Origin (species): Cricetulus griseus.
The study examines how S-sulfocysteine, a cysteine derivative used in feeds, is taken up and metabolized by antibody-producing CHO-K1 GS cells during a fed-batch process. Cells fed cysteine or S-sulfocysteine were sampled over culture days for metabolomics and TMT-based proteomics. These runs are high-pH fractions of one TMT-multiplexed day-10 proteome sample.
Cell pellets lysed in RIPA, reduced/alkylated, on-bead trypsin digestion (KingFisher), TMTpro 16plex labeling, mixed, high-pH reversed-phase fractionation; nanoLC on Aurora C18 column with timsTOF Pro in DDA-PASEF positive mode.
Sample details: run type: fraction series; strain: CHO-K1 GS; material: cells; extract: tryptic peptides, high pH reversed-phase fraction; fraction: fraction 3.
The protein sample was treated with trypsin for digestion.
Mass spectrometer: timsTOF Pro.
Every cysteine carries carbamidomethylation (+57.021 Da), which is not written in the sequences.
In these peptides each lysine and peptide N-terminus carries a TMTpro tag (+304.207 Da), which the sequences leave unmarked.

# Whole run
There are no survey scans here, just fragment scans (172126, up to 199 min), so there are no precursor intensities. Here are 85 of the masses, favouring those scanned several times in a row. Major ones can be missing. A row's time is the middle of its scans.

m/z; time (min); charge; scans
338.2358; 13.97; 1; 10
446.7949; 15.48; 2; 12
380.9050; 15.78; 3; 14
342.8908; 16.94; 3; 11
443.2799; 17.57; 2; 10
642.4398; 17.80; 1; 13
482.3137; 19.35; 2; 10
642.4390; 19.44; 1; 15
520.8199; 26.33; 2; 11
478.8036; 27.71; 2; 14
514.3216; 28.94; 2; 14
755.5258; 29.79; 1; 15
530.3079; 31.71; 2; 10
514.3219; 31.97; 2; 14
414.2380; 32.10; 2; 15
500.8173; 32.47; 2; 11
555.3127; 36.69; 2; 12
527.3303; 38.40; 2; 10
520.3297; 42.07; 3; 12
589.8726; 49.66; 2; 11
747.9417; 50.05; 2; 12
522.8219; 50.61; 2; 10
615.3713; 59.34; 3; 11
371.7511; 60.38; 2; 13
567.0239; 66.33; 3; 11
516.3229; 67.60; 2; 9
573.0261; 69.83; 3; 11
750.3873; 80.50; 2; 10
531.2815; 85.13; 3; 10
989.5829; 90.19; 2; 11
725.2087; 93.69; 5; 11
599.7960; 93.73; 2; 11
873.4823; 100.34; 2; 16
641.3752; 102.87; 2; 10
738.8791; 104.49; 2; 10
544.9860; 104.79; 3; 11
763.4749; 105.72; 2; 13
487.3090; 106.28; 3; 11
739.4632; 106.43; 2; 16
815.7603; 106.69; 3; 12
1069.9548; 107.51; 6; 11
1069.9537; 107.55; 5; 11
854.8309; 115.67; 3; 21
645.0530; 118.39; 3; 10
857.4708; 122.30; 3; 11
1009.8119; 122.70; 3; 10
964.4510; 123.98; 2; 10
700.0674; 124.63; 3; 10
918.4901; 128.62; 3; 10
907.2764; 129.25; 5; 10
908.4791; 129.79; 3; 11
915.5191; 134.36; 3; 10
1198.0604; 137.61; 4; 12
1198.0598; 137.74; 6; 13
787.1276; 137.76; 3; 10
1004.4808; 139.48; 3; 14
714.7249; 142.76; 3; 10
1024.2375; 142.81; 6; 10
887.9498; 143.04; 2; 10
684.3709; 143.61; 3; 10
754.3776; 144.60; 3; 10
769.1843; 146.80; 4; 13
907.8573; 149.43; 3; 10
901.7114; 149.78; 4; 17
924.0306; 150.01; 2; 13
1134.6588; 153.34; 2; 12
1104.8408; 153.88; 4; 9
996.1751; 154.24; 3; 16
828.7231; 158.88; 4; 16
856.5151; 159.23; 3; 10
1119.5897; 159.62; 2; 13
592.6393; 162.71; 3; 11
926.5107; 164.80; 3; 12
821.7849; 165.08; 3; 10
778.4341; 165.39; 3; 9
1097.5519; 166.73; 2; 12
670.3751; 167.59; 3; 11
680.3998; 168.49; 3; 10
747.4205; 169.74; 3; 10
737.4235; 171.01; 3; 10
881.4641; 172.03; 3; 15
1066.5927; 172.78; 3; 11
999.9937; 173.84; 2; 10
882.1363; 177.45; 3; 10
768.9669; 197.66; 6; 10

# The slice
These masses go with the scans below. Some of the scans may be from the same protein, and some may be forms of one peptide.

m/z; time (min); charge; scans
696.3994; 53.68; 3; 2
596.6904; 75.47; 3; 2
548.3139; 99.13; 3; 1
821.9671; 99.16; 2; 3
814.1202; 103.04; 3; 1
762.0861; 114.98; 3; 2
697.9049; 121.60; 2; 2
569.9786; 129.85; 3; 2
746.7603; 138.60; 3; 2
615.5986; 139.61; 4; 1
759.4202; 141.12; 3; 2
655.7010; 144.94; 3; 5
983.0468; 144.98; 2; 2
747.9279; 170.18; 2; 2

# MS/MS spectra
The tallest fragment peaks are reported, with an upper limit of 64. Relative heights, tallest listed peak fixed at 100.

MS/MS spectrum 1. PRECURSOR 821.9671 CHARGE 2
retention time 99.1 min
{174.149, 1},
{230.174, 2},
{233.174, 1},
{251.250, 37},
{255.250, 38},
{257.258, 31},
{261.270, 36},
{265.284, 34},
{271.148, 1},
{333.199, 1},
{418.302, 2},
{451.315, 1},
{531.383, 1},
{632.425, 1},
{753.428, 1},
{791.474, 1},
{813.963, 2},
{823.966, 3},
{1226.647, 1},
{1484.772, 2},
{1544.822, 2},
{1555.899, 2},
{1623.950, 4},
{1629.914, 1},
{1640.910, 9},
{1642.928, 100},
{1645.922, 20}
Peak labels:
* 451.315 = y1 +K
* 753.428 = y4 +MNG
* 418.302 = b1 +I
* 531.383 = b2 +I
* 632.425 = b3 +T
* 1642.928 = parent
Best match: IITEEMNGK 90%
Protein: Band 4.1-like protein 2 (Epb41l2, A0A061IIW3)

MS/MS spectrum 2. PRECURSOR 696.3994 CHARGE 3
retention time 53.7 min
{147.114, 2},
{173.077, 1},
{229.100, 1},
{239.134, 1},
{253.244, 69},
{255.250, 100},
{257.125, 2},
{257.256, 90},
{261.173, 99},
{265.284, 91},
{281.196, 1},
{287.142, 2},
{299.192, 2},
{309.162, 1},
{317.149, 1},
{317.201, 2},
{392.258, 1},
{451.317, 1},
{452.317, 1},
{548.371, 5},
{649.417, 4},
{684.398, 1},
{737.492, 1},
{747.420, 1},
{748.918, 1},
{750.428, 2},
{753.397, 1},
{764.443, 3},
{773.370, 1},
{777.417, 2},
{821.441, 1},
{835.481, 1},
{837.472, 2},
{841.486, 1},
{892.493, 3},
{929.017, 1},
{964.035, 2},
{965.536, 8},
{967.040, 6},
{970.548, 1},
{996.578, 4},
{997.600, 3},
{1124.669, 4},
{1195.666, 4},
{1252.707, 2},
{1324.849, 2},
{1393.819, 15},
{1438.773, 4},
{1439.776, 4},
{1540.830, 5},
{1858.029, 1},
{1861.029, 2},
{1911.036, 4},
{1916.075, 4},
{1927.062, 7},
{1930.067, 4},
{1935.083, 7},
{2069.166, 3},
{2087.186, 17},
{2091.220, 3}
Peak labels:
* 451.317 = y1 +K
* 548.371 = y2 +P
* 649.417 = y3 +T
* 764.443 = y4 +D
* 835.481 = y5 +A
* 892.493 = y6 +G
* 1252.707 = b7
* 1438.773 = b9 +AD
* 747.420 = y4-NH3
* 2087.186 = parent
* 1439.776 = b9 isotope
Best match: KGSDQAGADTPK 90%
Protein: Band 4.1-like protein 2 (Epb41l2, A0A061IIW3)

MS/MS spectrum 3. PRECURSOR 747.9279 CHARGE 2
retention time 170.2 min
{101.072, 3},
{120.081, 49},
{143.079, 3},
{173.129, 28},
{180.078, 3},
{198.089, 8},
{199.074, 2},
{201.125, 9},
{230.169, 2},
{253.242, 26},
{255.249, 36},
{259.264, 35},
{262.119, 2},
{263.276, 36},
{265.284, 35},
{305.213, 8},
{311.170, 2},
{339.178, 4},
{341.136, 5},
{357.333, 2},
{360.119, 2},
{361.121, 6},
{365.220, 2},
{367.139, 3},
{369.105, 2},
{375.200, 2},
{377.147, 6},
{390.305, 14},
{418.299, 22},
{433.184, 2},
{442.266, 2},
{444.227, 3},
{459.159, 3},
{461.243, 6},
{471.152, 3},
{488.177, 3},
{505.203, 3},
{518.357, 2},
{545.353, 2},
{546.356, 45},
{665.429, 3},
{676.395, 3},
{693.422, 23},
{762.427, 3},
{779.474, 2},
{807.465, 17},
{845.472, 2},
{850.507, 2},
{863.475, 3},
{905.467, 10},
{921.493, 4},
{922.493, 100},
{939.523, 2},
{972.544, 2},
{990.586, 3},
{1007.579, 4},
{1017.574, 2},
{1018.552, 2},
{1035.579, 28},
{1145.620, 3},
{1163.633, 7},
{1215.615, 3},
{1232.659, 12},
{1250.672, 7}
Peak labels:
* 418.299 = b1 +I
* 546.356 = b2 +Q
* 693.422 = b3 +F
* 807.465 = b4 +N
* 922.493 = b5 +D
* 1035.579 = b6 +L
* 1163.633 = b7 +Q
* 1250.672 = b8 +S
* 442.266 = y4-H2O
* 676.395 = b3-NH3
* 905.467 = b5-NH3
* 1017.574 = b6-H2O
* 1018.552 = b6-NH3
* 1145.620 = b7-H2O
* 1232.659 = b8-H2O
* 390.305 = a1
* 518.357 = a2
* 665.429 = a3
* 779.474 = a4
* 1007.579 = a6
* 173.129 = internal-SL-CO
* 201.125 = internal-SL
* 262.119 = internal-FN
* 377.147 = internal-FND
* 505.203 = internal-QFND
* 101.072 = immonium Q
* 120.081 = immonium F
* 305.213 = whole tag
Best match: IQFNDLQSLL 99%
Protein: Importin subunit beta-1 (H671_7g18578, A0A061HXH9)

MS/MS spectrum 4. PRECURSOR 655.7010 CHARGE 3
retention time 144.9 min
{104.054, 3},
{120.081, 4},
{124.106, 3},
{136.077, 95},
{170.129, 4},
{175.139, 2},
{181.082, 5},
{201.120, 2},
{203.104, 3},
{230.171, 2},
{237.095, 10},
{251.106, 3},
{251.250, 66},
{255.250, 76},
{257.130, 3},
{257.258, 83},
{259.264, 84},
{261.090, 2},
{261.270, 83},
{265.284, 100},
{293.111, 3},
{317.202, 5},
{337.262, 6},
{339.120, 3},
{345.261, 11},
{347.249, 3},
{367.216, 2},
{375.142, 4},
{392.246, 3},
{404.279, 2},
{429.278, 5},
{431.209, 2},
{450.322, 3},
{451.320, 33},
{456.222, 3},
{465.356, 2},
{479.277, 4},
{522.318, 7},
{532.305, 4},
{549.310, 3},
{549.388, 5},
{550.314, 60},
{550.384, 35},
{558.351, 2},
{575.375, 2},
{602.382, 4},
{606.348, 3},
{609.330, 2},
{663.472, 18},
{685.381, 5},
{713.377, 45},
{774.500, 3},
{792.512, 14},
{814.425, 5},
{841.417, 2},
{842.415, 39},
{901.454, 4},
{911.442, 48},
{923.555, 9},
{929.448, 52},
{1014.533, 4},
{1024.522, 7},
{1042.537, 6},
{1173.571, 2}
Peak labels:
* 451.320 = y1 +K
* 550.384 = y2 +V
* 663.472 = y3 +I
* 792.512 = y4 +E
* 923.555 = y5 +M
* 392.246 = b1 +S
* 479.277 = b2 +S
* 550.314 = b3 +A
* 713.377 = b4 +Y
* 842.415 = b5 +E
* 929.448 = b6 +S
* 1042.537 = b7 +L
* 1173.571 = b8 +M
* 774.500 = y4-H2O
* 532.305 = b3-H2O
* 911.442 = b6-H2O
* 1024.522 = b7-H2O
* 522.318 = a3
* 685.381 = a4
* 814.425 = a5
* 901.454 = a6
* 1014.533 = a7
* 261.090 = internal-ME
* 293.111 = internal-YE
* 104.054 = immonium M
* 136.077 = immonium Y
Best match: SSAYESLMEIVK 99%
Protein: Importin subunit beta-1 (H671_7g18578, A0A061HXH9)

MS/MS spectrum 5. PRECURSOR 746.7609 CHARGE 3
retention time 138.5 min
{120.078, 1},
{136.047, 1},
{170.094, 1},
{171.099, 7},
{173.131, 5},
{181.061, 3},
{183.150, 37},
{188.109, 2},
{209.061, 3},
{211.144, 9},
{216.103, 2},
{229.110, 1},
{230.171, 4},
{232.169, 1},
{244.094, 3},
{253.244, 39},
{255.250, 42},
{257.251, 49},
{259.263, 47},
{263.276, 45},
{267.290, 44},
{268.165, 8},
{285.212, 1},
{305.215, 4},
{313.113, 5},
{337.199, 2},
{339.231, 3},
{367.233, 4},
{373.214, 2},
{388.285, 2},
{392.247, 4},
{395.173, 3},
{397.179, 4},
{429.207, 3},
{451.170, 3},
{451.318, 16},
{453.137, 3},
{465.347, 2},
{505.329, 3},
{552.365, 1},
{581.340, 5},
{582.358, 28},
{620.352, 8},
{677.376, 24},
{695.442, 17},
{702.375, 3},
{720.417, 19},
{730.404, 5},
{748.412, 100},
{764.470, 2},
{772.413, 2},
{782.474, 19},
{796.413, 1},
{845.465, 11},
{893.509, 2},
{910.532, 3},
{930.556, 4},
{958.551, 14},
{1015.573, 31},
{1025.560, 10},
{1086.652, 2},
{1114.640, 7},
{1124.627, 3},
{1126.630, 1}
Peak labels:
* 451.318 = y1 +K
* 582.358 = y2 +M
* 695.442 = y3 +L
* 782.474 = y4 +S
* 910.532 = y5 +Q
* 1025.560 = y6 +D
* 1124.627 = y7 +V
* 392.247 = b1 +S
* 505.329 = b2 +L
* 620.352 = b3 +D
* 677.376 = b4 +G
* 748.412 = b5 +A
* 845.465 = b6 +P
* 958.551 = b7 +I
* 1015.573 = b8 +G
* 1114.640 = b9 +V
* 764.470 = y4-H2O
* 893.509 = y5-NH3
* 730.404 = b5-H2O
* 720.417 = a5
* 930.556 = a7
* 183.150 = internal-PI-CO
* 211.144 = internal-PI
* 244.094 = internal-DQ
* 268.165 = internal-PIG
* 367.233 = internal-PIGV
* 305.215 = whole tag
Best match: SLDGAPIGVVDQSLMK 99%
Protein: Band 4.1-like protein 2 (Epb41l2, A0A061IIW3)

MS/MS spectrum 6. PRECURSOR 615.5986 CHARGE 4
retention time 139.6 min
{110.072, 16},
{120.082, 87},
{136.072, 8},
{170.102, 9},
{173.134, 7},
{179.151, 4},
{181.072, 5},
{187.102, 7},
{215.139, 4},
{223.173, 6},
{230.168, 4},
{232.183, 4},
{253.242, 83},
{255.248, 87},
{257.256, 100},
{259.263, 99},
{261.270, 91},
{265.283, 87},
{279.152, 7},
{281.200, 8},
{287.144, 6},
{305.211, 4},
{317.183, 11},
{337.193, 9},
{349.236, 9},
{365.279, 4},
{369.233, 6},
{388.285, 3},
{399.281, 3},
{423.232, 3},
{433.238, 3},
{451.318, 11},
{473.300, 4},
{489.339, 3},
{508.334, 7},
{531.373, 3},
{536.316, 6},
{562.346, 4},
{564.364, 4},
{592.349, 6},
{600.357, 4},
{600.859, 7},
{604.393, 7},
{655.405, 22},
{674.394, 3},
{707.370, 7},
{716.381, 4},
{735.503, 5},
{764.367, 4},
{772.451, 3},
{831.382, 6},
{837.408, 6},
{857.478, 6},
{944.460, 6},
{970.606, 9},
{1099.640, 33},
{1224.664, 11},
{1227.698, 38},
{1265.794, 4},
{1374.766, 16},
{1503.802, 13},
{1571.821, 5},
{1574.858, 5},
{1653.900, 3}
Peak labels:
* 451.318 = y1 +K
* 655.405 = y3 +GF
* 970.606 = b6
* 1099.640 = b7 +E
* 1227.698 = b8 +Q
* 1374.766 = b9 +F
* 1503.802 = b10 +E
* 120.082 = immonium F
* 305.211 = whole tag
Best match: VRPAELEQFESTIGFK 90%
Protein: Band 4.1-like protein 2 (Epb41l2, A0A061IIW3)

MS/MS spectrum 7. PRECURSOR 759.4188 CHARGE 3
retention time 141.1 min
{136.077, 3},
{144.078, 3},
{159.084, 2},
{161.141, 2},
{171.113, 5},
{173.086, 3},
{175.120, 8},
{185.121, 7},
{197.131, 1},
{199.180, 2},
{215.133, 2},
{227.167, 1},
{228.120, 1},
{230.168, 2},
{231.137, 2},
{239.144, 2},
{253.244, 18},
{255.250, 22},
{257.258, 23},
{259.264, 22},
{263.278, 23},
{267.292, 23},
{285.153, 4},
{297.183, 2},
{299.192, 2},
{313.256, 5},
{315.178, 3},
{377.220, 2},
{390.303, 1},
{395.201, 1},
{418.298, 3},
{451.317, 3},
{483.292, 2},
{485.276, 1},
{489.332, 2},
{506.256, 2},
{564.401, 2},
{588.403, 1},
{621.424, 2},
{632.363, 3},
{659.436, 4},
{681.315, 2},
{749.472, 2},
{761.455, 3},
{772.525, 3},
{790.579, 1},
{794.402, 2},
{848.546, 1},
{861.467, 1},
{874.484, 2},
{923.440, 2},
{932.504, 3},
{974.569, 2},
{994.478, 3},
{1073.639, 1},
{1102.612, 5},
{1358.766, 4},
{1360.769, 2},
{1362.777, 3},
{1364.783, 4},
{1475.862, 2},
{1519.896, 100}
Peak labels:
* 451.317 = y1 +K
* 564.401 = y2 +L
* 621.424 = y3 +G
* 749.472 = y4 +Q
* 848.546 = y5 +V
* 681.315 = b3 +ESC
* 794.402 = b4 +L
* 923.440 = b5 +E
* 994.478 = b6 +A
* 136.077 = immonium Y
Best match: ESCLEAYTGIVQGLK 90%
Protein: Importin subunit beta-1 (H671_7g18578, A0A061HXH9)

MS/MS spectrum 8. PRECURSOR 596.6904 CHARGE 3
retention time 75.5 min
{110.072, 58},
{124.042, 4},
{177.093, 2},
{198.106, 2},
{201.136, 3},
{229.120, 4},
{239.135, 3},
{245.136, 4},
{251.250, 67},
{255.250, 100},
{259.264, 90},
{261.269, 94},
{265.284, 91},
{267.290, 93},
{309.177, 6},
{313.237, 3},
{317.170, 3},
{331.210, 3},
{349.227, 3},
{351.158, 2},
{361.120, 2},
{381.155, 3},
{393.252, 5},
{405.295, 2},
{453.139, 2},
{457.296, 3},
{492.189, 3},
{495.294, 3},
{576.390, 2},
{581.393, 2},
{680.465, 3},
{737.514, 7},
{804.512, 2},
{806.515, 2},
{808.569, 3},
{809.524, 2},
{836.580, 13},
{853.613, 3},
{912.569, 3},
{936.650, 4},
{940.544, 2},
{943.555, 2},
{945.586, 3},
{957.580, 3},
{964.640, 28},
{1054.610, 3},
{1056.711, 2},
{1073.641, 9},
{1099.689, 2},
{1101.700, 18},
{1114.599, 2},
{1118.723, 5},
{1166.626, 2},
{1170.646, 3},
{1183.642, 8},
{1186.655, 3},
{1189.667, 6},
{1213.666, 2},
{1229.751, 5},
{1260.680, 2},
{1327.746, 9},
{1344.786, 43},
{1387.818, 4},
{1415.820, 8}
Peak labels:
* 737.514 = b1 +K
* 836.580 = b2 +V
* 964.640 = b3 +Q
* 1101.700 = b4 +H
* 1229.751 = b5 +Q
* 1344.786 = b6 +D
* 1415.820 = b7 +A
* 1327.746 = b6-NH3
* 936.650 = a3
* 1387.818 = a7
* 110.072 = immonium H
Best match: KVQHQDALQI 98%
Protein: Importin subunit beta-1 (H671_7g18578, A0A061HXH9)

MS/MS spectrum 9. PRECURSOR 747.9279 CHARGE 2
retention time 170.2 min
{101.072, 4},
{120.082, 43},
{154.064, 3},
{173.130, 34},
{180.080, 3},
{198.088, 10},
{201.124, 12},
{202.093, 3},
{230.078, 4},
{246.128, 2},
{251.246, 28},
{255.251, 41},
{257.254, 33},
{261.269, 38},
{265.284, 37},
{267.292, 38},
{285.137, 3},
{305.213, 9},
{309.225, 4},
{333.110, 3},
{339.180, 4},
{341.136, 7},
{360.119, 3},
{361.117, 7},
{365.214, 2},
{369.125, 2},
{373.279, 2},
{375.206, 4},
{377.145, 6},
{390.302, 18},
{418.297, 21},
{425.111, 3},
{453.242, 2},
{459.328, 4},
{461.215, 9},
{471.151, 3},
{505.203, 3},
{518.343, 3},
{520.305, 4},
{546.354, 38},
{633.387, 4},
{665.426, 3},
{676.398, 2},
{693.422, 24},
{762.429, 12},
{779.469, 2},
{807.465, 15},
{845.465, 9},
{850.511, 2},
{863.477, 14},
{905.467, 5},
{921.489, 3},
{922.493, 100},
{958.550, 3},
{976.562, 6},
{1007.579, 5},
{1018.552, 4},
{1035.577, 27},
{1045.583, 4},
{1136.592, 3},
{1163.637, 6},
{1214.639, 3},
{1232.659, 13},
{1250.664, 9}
The same precursor as scan 3 and at about the same time. Recurring here: scan 3's b1, b2, b3, b4, b5, b6, b7 and b8.
Peak labels:
* 418.297 = b1 +I
* 546.354 = b2 +Q
* 693.422 = b3 +F
* 807.465 = b4 +N
* 922.493 = b5 +D
* 1035.577 = b6 +L
* 1163.637 = b7 +Q
* 1250.664 = b8 +S
* 676.398 = b3-NH3
* 905.467 = b5-NH3
* 1018.552 = b6-NH3
* 1232.659 = b8-H2O
* 390.302 = a1
* 665.426 = a3
* 779.469 = a4
* 1007.579 = a6
* 201.124 = internal-SL
* 230.078 = internal-ND
* 377.145 = internal-FND
* 505.203 = internal-QFND
* 101.072 = immonium Q
* 120.082 = immonium F
* 305.213 = whole tag
Best match: IQFNDLQSLL 99%
Protein: Importin subunit beta-1 (H671_7g18578, A0A061HXH9)

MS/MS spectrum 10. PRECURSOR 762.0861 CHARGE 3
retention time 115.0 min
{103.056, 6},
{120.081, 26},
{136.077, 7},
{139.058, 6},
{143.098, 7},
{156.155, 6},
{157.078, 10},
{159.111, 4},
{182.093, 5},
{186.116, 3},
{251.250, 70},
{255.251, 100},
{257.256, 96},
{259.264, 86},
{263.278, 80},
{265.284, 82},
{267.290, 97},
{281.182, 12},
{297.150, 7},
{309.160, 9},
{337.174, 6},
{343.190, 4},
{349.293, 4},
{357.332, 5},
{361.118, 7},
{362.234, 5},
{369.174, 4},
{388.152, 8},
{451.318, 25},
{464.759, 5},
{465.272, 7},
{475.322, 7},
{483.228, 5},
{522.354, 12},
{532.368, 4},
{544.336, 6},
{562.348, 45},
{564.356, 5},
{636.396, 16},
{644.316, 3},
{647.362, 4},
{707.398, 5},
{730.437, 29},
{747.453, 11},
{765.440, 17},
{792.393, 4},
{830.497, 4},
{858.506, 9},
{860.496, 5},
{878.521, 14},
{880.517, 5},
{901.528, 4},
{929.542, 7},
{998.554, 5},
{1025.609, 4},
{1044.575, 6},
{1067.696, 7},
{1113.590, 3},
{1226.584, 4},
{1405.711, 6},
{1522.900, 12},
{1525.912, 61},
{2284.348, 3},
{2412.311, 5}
Peak labels:
* 451.318 = y1 +K
* 522.354 = y2 +A
* 636.396 = y3 +N
* 765.440 = y4 +E
* 878.521 = y5 +L
* 362.234 = b1 +G
* 475.322 = b2 +L
* 562.348 = b3 +S
* 730.437 = b5 +PA
* 858.506 = b6 +Q
* 929.542 = b7 +A
* 1044.575 = b8 +D
* 544.336 = b3-H2O
* 1113.590 = b9-H2O
* 830.497 = a6
* 120.081 = immonium F
Best match: GLSPAQADSQFLENAK 99%
Protein: Band 4.1-like protein 2 (Epb41l2, A0A061IIW3)

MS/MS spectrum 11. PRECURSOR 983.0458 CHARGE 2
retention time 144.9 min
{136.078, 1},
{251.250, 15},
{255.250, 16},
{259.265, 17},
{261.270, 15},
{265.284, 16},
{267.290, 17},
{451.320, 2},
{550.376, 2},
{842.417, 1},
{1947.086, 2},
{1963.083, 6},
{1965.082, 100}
Peak labels:
* 451.320 = y1 +K
* 842.417 = b5
* 1965.082 = parent
* 136.078 = immonium Y
Best match: SSAYESLMEIVK 60%
Protein: Importin subunit beta-1 (H671_7g18578, A0A061HXH9), if the peptide is right

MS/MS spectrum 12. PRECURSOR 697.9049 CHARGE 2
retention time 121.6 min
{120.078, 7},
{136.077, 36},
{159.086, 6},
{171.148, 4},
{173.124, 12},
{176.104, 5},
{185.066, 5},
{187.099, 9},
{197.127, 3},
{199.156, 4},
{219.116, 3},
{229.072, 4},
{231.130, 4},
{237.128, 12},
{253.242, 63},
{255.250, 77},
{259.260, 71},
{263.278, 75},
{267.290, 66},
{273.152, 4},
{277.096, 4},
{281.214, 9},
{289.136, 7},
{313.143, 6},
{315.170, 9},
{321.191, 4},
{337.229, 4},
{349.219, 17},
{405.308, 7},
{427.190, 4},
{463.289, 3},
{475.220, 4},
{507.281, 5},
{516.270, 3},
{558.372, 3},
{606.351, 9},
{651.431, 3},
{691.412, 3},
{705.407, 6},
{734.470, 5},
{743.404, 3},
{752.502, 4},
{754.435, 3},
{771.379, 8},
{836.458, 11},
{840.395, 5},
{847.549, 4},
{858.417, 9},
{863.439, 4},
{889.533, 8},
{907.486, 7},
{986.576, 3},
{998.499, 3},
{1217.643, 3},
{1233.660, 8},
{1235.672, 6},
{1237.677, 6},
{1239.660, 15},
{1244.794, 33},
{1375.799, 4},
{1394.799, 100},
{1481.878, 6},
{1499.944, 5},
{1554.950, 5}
Peak labels: no assignments
Best match: unidentified

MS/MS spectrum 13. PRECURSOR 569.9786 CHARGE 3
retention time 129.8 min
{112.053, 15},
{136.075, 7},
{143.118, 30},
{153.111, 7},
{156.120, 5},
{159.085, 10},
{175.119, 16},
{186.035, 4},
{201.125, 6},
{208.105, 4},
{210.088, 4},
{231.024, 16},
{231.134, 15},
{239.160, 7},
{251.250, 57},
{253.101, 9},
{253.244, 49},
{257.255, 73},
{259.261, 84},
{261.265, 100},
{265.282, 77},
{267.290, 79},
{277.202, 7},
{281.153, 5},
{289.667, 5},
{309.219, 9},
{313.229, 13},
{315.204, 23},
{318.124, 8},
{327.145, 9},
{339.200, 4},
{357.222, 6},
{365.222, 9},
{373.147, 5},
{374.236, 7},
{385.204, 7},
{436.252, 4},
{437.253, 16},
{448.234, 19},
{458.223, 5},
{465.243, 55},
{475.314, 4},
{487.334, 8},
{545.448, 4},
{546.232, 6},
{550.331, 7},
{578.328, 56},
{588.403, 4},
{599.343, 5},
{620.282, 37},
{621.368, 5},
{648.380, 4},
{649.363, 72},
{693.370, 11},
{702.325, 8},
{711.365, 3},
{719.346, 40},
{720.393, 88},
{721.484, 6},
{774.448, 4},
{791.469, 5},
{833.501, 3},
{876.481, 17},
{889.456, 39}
Peak labels:
* 175.119 = y1 +R
* 448.234 = y3 +LC
* 620.282 = y5 +GD
* 719.346 = y6 +V
* 889.456 = y8 +GL
* 465.243 = b1 +C
* 578.328 = b2 +L
* 649.363 = b3 +A
* 720.393 = b4 +A
* 876.481 = b6 +VG
* 318.124 = y2-NH3
* 546.232 = y4-NH3
* 702.325 = y6-NH3
* 437.253 = a1
* 550.331 = a2
* 621.368 = a3
* 385.204 = internal-LVGD
Best match: CLAAVGLVGDLCR 99%
Protein: Importin subunit beta-1 (H671_7g18578, A0A061HXH9)

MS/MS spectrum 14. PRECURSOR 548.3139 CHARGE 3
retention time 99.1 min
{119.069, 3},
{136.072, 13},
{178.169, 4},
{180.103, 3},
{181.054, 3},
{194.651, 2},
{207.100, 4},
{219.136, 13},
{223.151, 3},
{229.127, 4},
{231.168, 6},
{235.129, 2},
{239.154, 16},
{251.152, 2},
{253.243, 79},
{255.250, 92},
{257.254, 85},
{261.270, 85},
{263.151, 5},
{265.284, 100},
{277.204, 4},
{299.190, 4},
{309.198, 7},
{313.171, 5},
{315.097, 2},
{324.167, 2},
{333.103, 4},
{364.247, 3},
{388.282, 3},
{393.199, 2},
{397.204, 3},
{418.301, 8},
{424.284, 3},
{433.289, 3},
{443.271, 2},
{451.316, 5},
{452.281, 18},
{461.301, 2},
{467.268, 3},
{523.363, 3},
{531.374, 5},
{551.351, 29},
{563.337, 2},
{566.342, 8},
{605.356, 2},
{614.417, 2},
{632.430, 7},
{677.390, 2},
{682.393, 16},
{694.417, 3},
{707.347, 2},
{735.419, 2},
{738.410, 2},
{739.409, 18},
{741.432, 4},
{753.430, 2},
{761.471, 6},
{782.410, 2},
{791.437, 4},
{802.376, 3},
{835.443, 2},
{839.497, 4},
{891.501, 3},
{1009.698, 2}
The same neutral mass as scan 1, in a different charge state and at about the same time. Shared peaks include scan 1's b1, b2, b3, y1 and y4.
Peak labels:
* 451.316 = y1 +K
* 753.430 = y4 +MNG
* 418.301 = b1 +I
* 531.374 = b2 +I
* 632.430 = b3 +T
* 761.471 = b4 +E
* 605.356 = y3-NH3
* 614.417 = b3-H2O
Best match: IITEEMNGK 90%
Protein: Band 4.1-like protein 2 (Epb41l2, A0A061IIW3)

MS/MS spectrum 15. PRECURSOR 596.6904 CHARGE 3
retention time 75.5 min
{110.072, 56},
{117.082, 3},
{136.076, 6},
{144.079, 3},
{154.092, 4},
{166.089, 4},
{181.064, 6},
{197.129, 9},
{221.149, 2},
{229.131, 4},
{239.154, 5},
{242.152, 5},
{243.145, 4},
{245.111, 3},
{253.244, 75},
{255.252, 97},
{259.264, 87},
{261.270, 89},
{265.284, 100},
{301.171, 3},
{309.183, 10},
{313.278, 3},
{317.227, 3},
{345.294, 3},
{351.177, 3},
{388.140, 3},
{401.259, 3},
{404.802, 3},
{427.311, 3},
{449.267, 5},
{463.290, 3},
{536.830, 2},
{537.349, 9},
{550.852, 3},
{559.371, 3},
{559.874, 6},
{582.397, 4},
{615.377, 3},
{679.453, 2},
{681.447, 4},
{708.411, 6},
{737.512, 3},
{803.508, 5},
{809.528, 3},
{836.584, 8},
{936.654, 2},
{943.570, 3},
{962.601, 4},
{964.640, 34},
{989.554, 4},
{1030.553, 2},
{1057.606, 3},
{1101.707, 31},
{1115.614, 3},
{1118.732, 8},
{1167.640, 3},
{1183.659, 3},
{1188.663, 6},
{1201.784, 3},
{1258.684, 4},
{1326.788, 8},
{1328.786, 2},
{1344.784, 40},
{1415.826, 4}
The same precursor as scan 8 and at about the same time. Recurring here: that scan's b1, b2, b3, b4, b6 and b7.
Peak labels:
* 737.512 = b1 +K
* 836.584 = b2 +V
* 964.640 = b3 +Q
* 1101.707 = b4 +H
* 615.377 = b5(2+) +Q
* 1344.784 = b6 +D
* 1415.826 = b7 +A
* 708.411 = b7(2+)
* 1326.788 = b6-H2O
* 936.654 = a3
* 110.072 = immonium H
Best match: KVQHQDALQI 98%
Protein: Importin subunit beta-1 (H671_7g18578, A0A061HXH9)

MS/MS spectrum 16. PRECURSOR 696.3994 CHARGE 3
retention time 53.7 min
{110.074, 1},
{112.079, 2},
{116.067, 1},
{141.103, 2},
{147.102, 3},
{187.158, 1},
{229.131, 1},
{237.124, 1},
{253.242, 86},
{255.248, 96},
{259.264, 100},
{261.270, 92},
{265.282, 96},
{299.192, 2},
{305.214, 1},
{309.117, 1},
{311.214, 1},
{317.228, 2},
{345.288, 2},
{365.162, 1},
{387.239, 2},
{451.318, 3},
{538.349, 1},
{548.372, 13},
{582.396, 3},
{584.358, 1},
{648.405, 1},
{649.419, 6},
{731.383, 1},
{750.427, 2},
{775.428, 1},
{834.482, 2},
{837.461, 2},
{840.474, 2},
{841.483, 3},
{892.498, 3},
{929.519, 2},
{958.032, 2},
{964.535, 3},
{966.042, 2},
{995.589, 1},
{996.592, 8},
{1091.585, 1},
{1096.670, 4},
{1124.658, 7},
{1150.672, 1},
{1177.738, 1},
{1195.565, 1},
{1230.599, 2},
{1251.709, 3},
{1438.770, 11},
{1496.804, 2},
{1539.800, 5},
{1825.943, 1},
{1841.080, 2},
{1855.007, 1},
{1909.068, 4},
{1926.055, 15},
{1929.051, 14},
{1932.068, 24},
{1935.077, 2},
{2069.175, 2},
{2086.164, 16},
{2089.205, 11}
The same precursor as scan 2 and at about the same time. Recurring here: scan 2's b9, y1, y2, y3 and y6.
Peak labels:
* 451.318 = y1 +K
* 548.372 = y2 +P
* 649.419 = y3 +T
* 892.498 = y6 +GAD
* 1091.585 = y8 +QA
* 996.592 = b4
* 1124.658 = b5 +Q
* 1438.770 = b9
* 1539.800 = b10 +T
* 305.214 = whole tag
Best match: KGSDQAGADTPK 90%
Protein: Band 4.1-like protein 2 (Epb41l2, A0A061IIW3)

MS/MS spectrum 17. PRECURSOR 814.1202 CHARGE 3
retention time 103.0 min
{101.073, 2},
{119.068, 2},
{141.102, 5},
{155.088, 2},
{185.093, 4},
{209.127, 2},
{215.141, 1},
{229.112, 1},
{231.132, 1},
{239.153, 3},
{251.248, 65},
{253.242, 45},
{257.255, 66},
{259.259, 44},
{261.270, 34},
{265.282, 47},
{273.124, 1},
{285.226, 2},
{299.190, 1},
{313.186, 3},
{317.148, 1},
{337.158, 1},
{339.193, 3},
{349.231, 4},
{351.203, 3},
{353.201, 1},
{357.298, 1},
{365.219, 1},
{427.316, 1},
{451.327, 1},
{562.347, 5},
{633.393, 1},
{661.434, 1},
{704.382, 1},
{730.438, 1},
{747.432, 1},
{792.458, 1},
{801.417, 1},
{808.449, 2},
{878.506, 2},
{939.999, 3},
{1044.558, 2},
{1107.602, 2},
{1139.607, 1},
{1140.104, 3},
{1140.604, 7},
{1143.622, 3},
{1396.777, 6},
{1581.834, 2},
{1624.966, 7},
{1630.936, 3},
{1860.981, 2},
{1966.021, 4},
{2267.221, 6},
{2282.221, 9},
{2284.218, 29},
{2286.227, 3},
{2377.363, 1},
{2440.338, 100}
Against scan 10, the neutral mass is about 156.10 Da heavier. The peaks in common include scan 10's b3, b5 and b8.
Peak labels:
* 1396.777 = y9
* 939.999 = y14(2+)
* 1966.021 = y15 +S
* 562.347 = b3 +GLS
* 730.438 = b5 +PA
* 1044.558 = b8 +QAD
* 661.434 = y3-NH3
* 1860.981 = y14-H2O
* 2440.338 = parent
Best match: GLSPAQADSQFLENAKR 90%
Protein: Band 4.1-like protein 2 (Epb41l2, A0A061IIW3)

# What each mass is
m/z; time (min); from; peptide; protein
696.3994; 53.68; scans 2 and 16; KGSDQAGADTPK; Epb41l2
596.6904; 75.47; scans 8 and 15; KVQHQDALQI; Importin subunit beta-1 (A0A061HXH9)
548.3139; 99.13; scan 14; IITEEMNGK; Epb41l2
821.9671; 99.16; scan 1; IITEEMNGK; Epb41l2
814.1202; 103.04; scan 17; GLSPAQADSQFLENAKR; Epb41l2
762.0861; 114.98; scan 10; GLSPAQADSQFLENAK; Epb41l2
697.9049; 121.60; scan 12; unknown; -
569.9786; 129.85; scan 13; CLAAVGLVGDLCR; Importin subunit beta-1 (A0A061HXH9)
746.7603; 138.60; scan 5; SLDGAPIGVVDQSLMK; Epb41l2
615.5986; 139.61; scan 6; VRPAELEQFESTIGFK; Epb41l2
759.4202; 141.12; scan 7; ESCLEAYTGIVQGLK; Importin subunit beta-1 (A0A061HXH9)
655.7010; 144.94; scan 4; SSAYESLMEIVK; Importin subunit beta-1 (A0A061HXH9)
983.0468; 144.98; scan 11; SSAYESLMEIVK (uncertain); Importin subunit beta-1 (A0A061HXH9), if the peptide is right
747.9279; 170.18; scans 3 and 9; IQFNDLQSLL; Importin subunit beta-1 (A0A061HXH9)

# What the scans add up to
- Scans 1, 2, 5, 6, 10, 14, 16 and 17: 6 peptides of Band 4.1-like protein 2 (Epb41l2, A0A061IIW3). These scans cover residues 13-24, 379-395, 454-469, 545-560 and 749-757 of its 1050 residues.
- Scans 3, 4, 7, 8, 9, 13 and 15: 5 peptides of Importin subunit beta-1 (H671_7g18578, A0A061HXH9). These scans cover residues 1275-1286, 1324-1333, 1343-1352, 1416-1428 and 1512-1526 of its 1580 residues. Scan 11 may belong here too.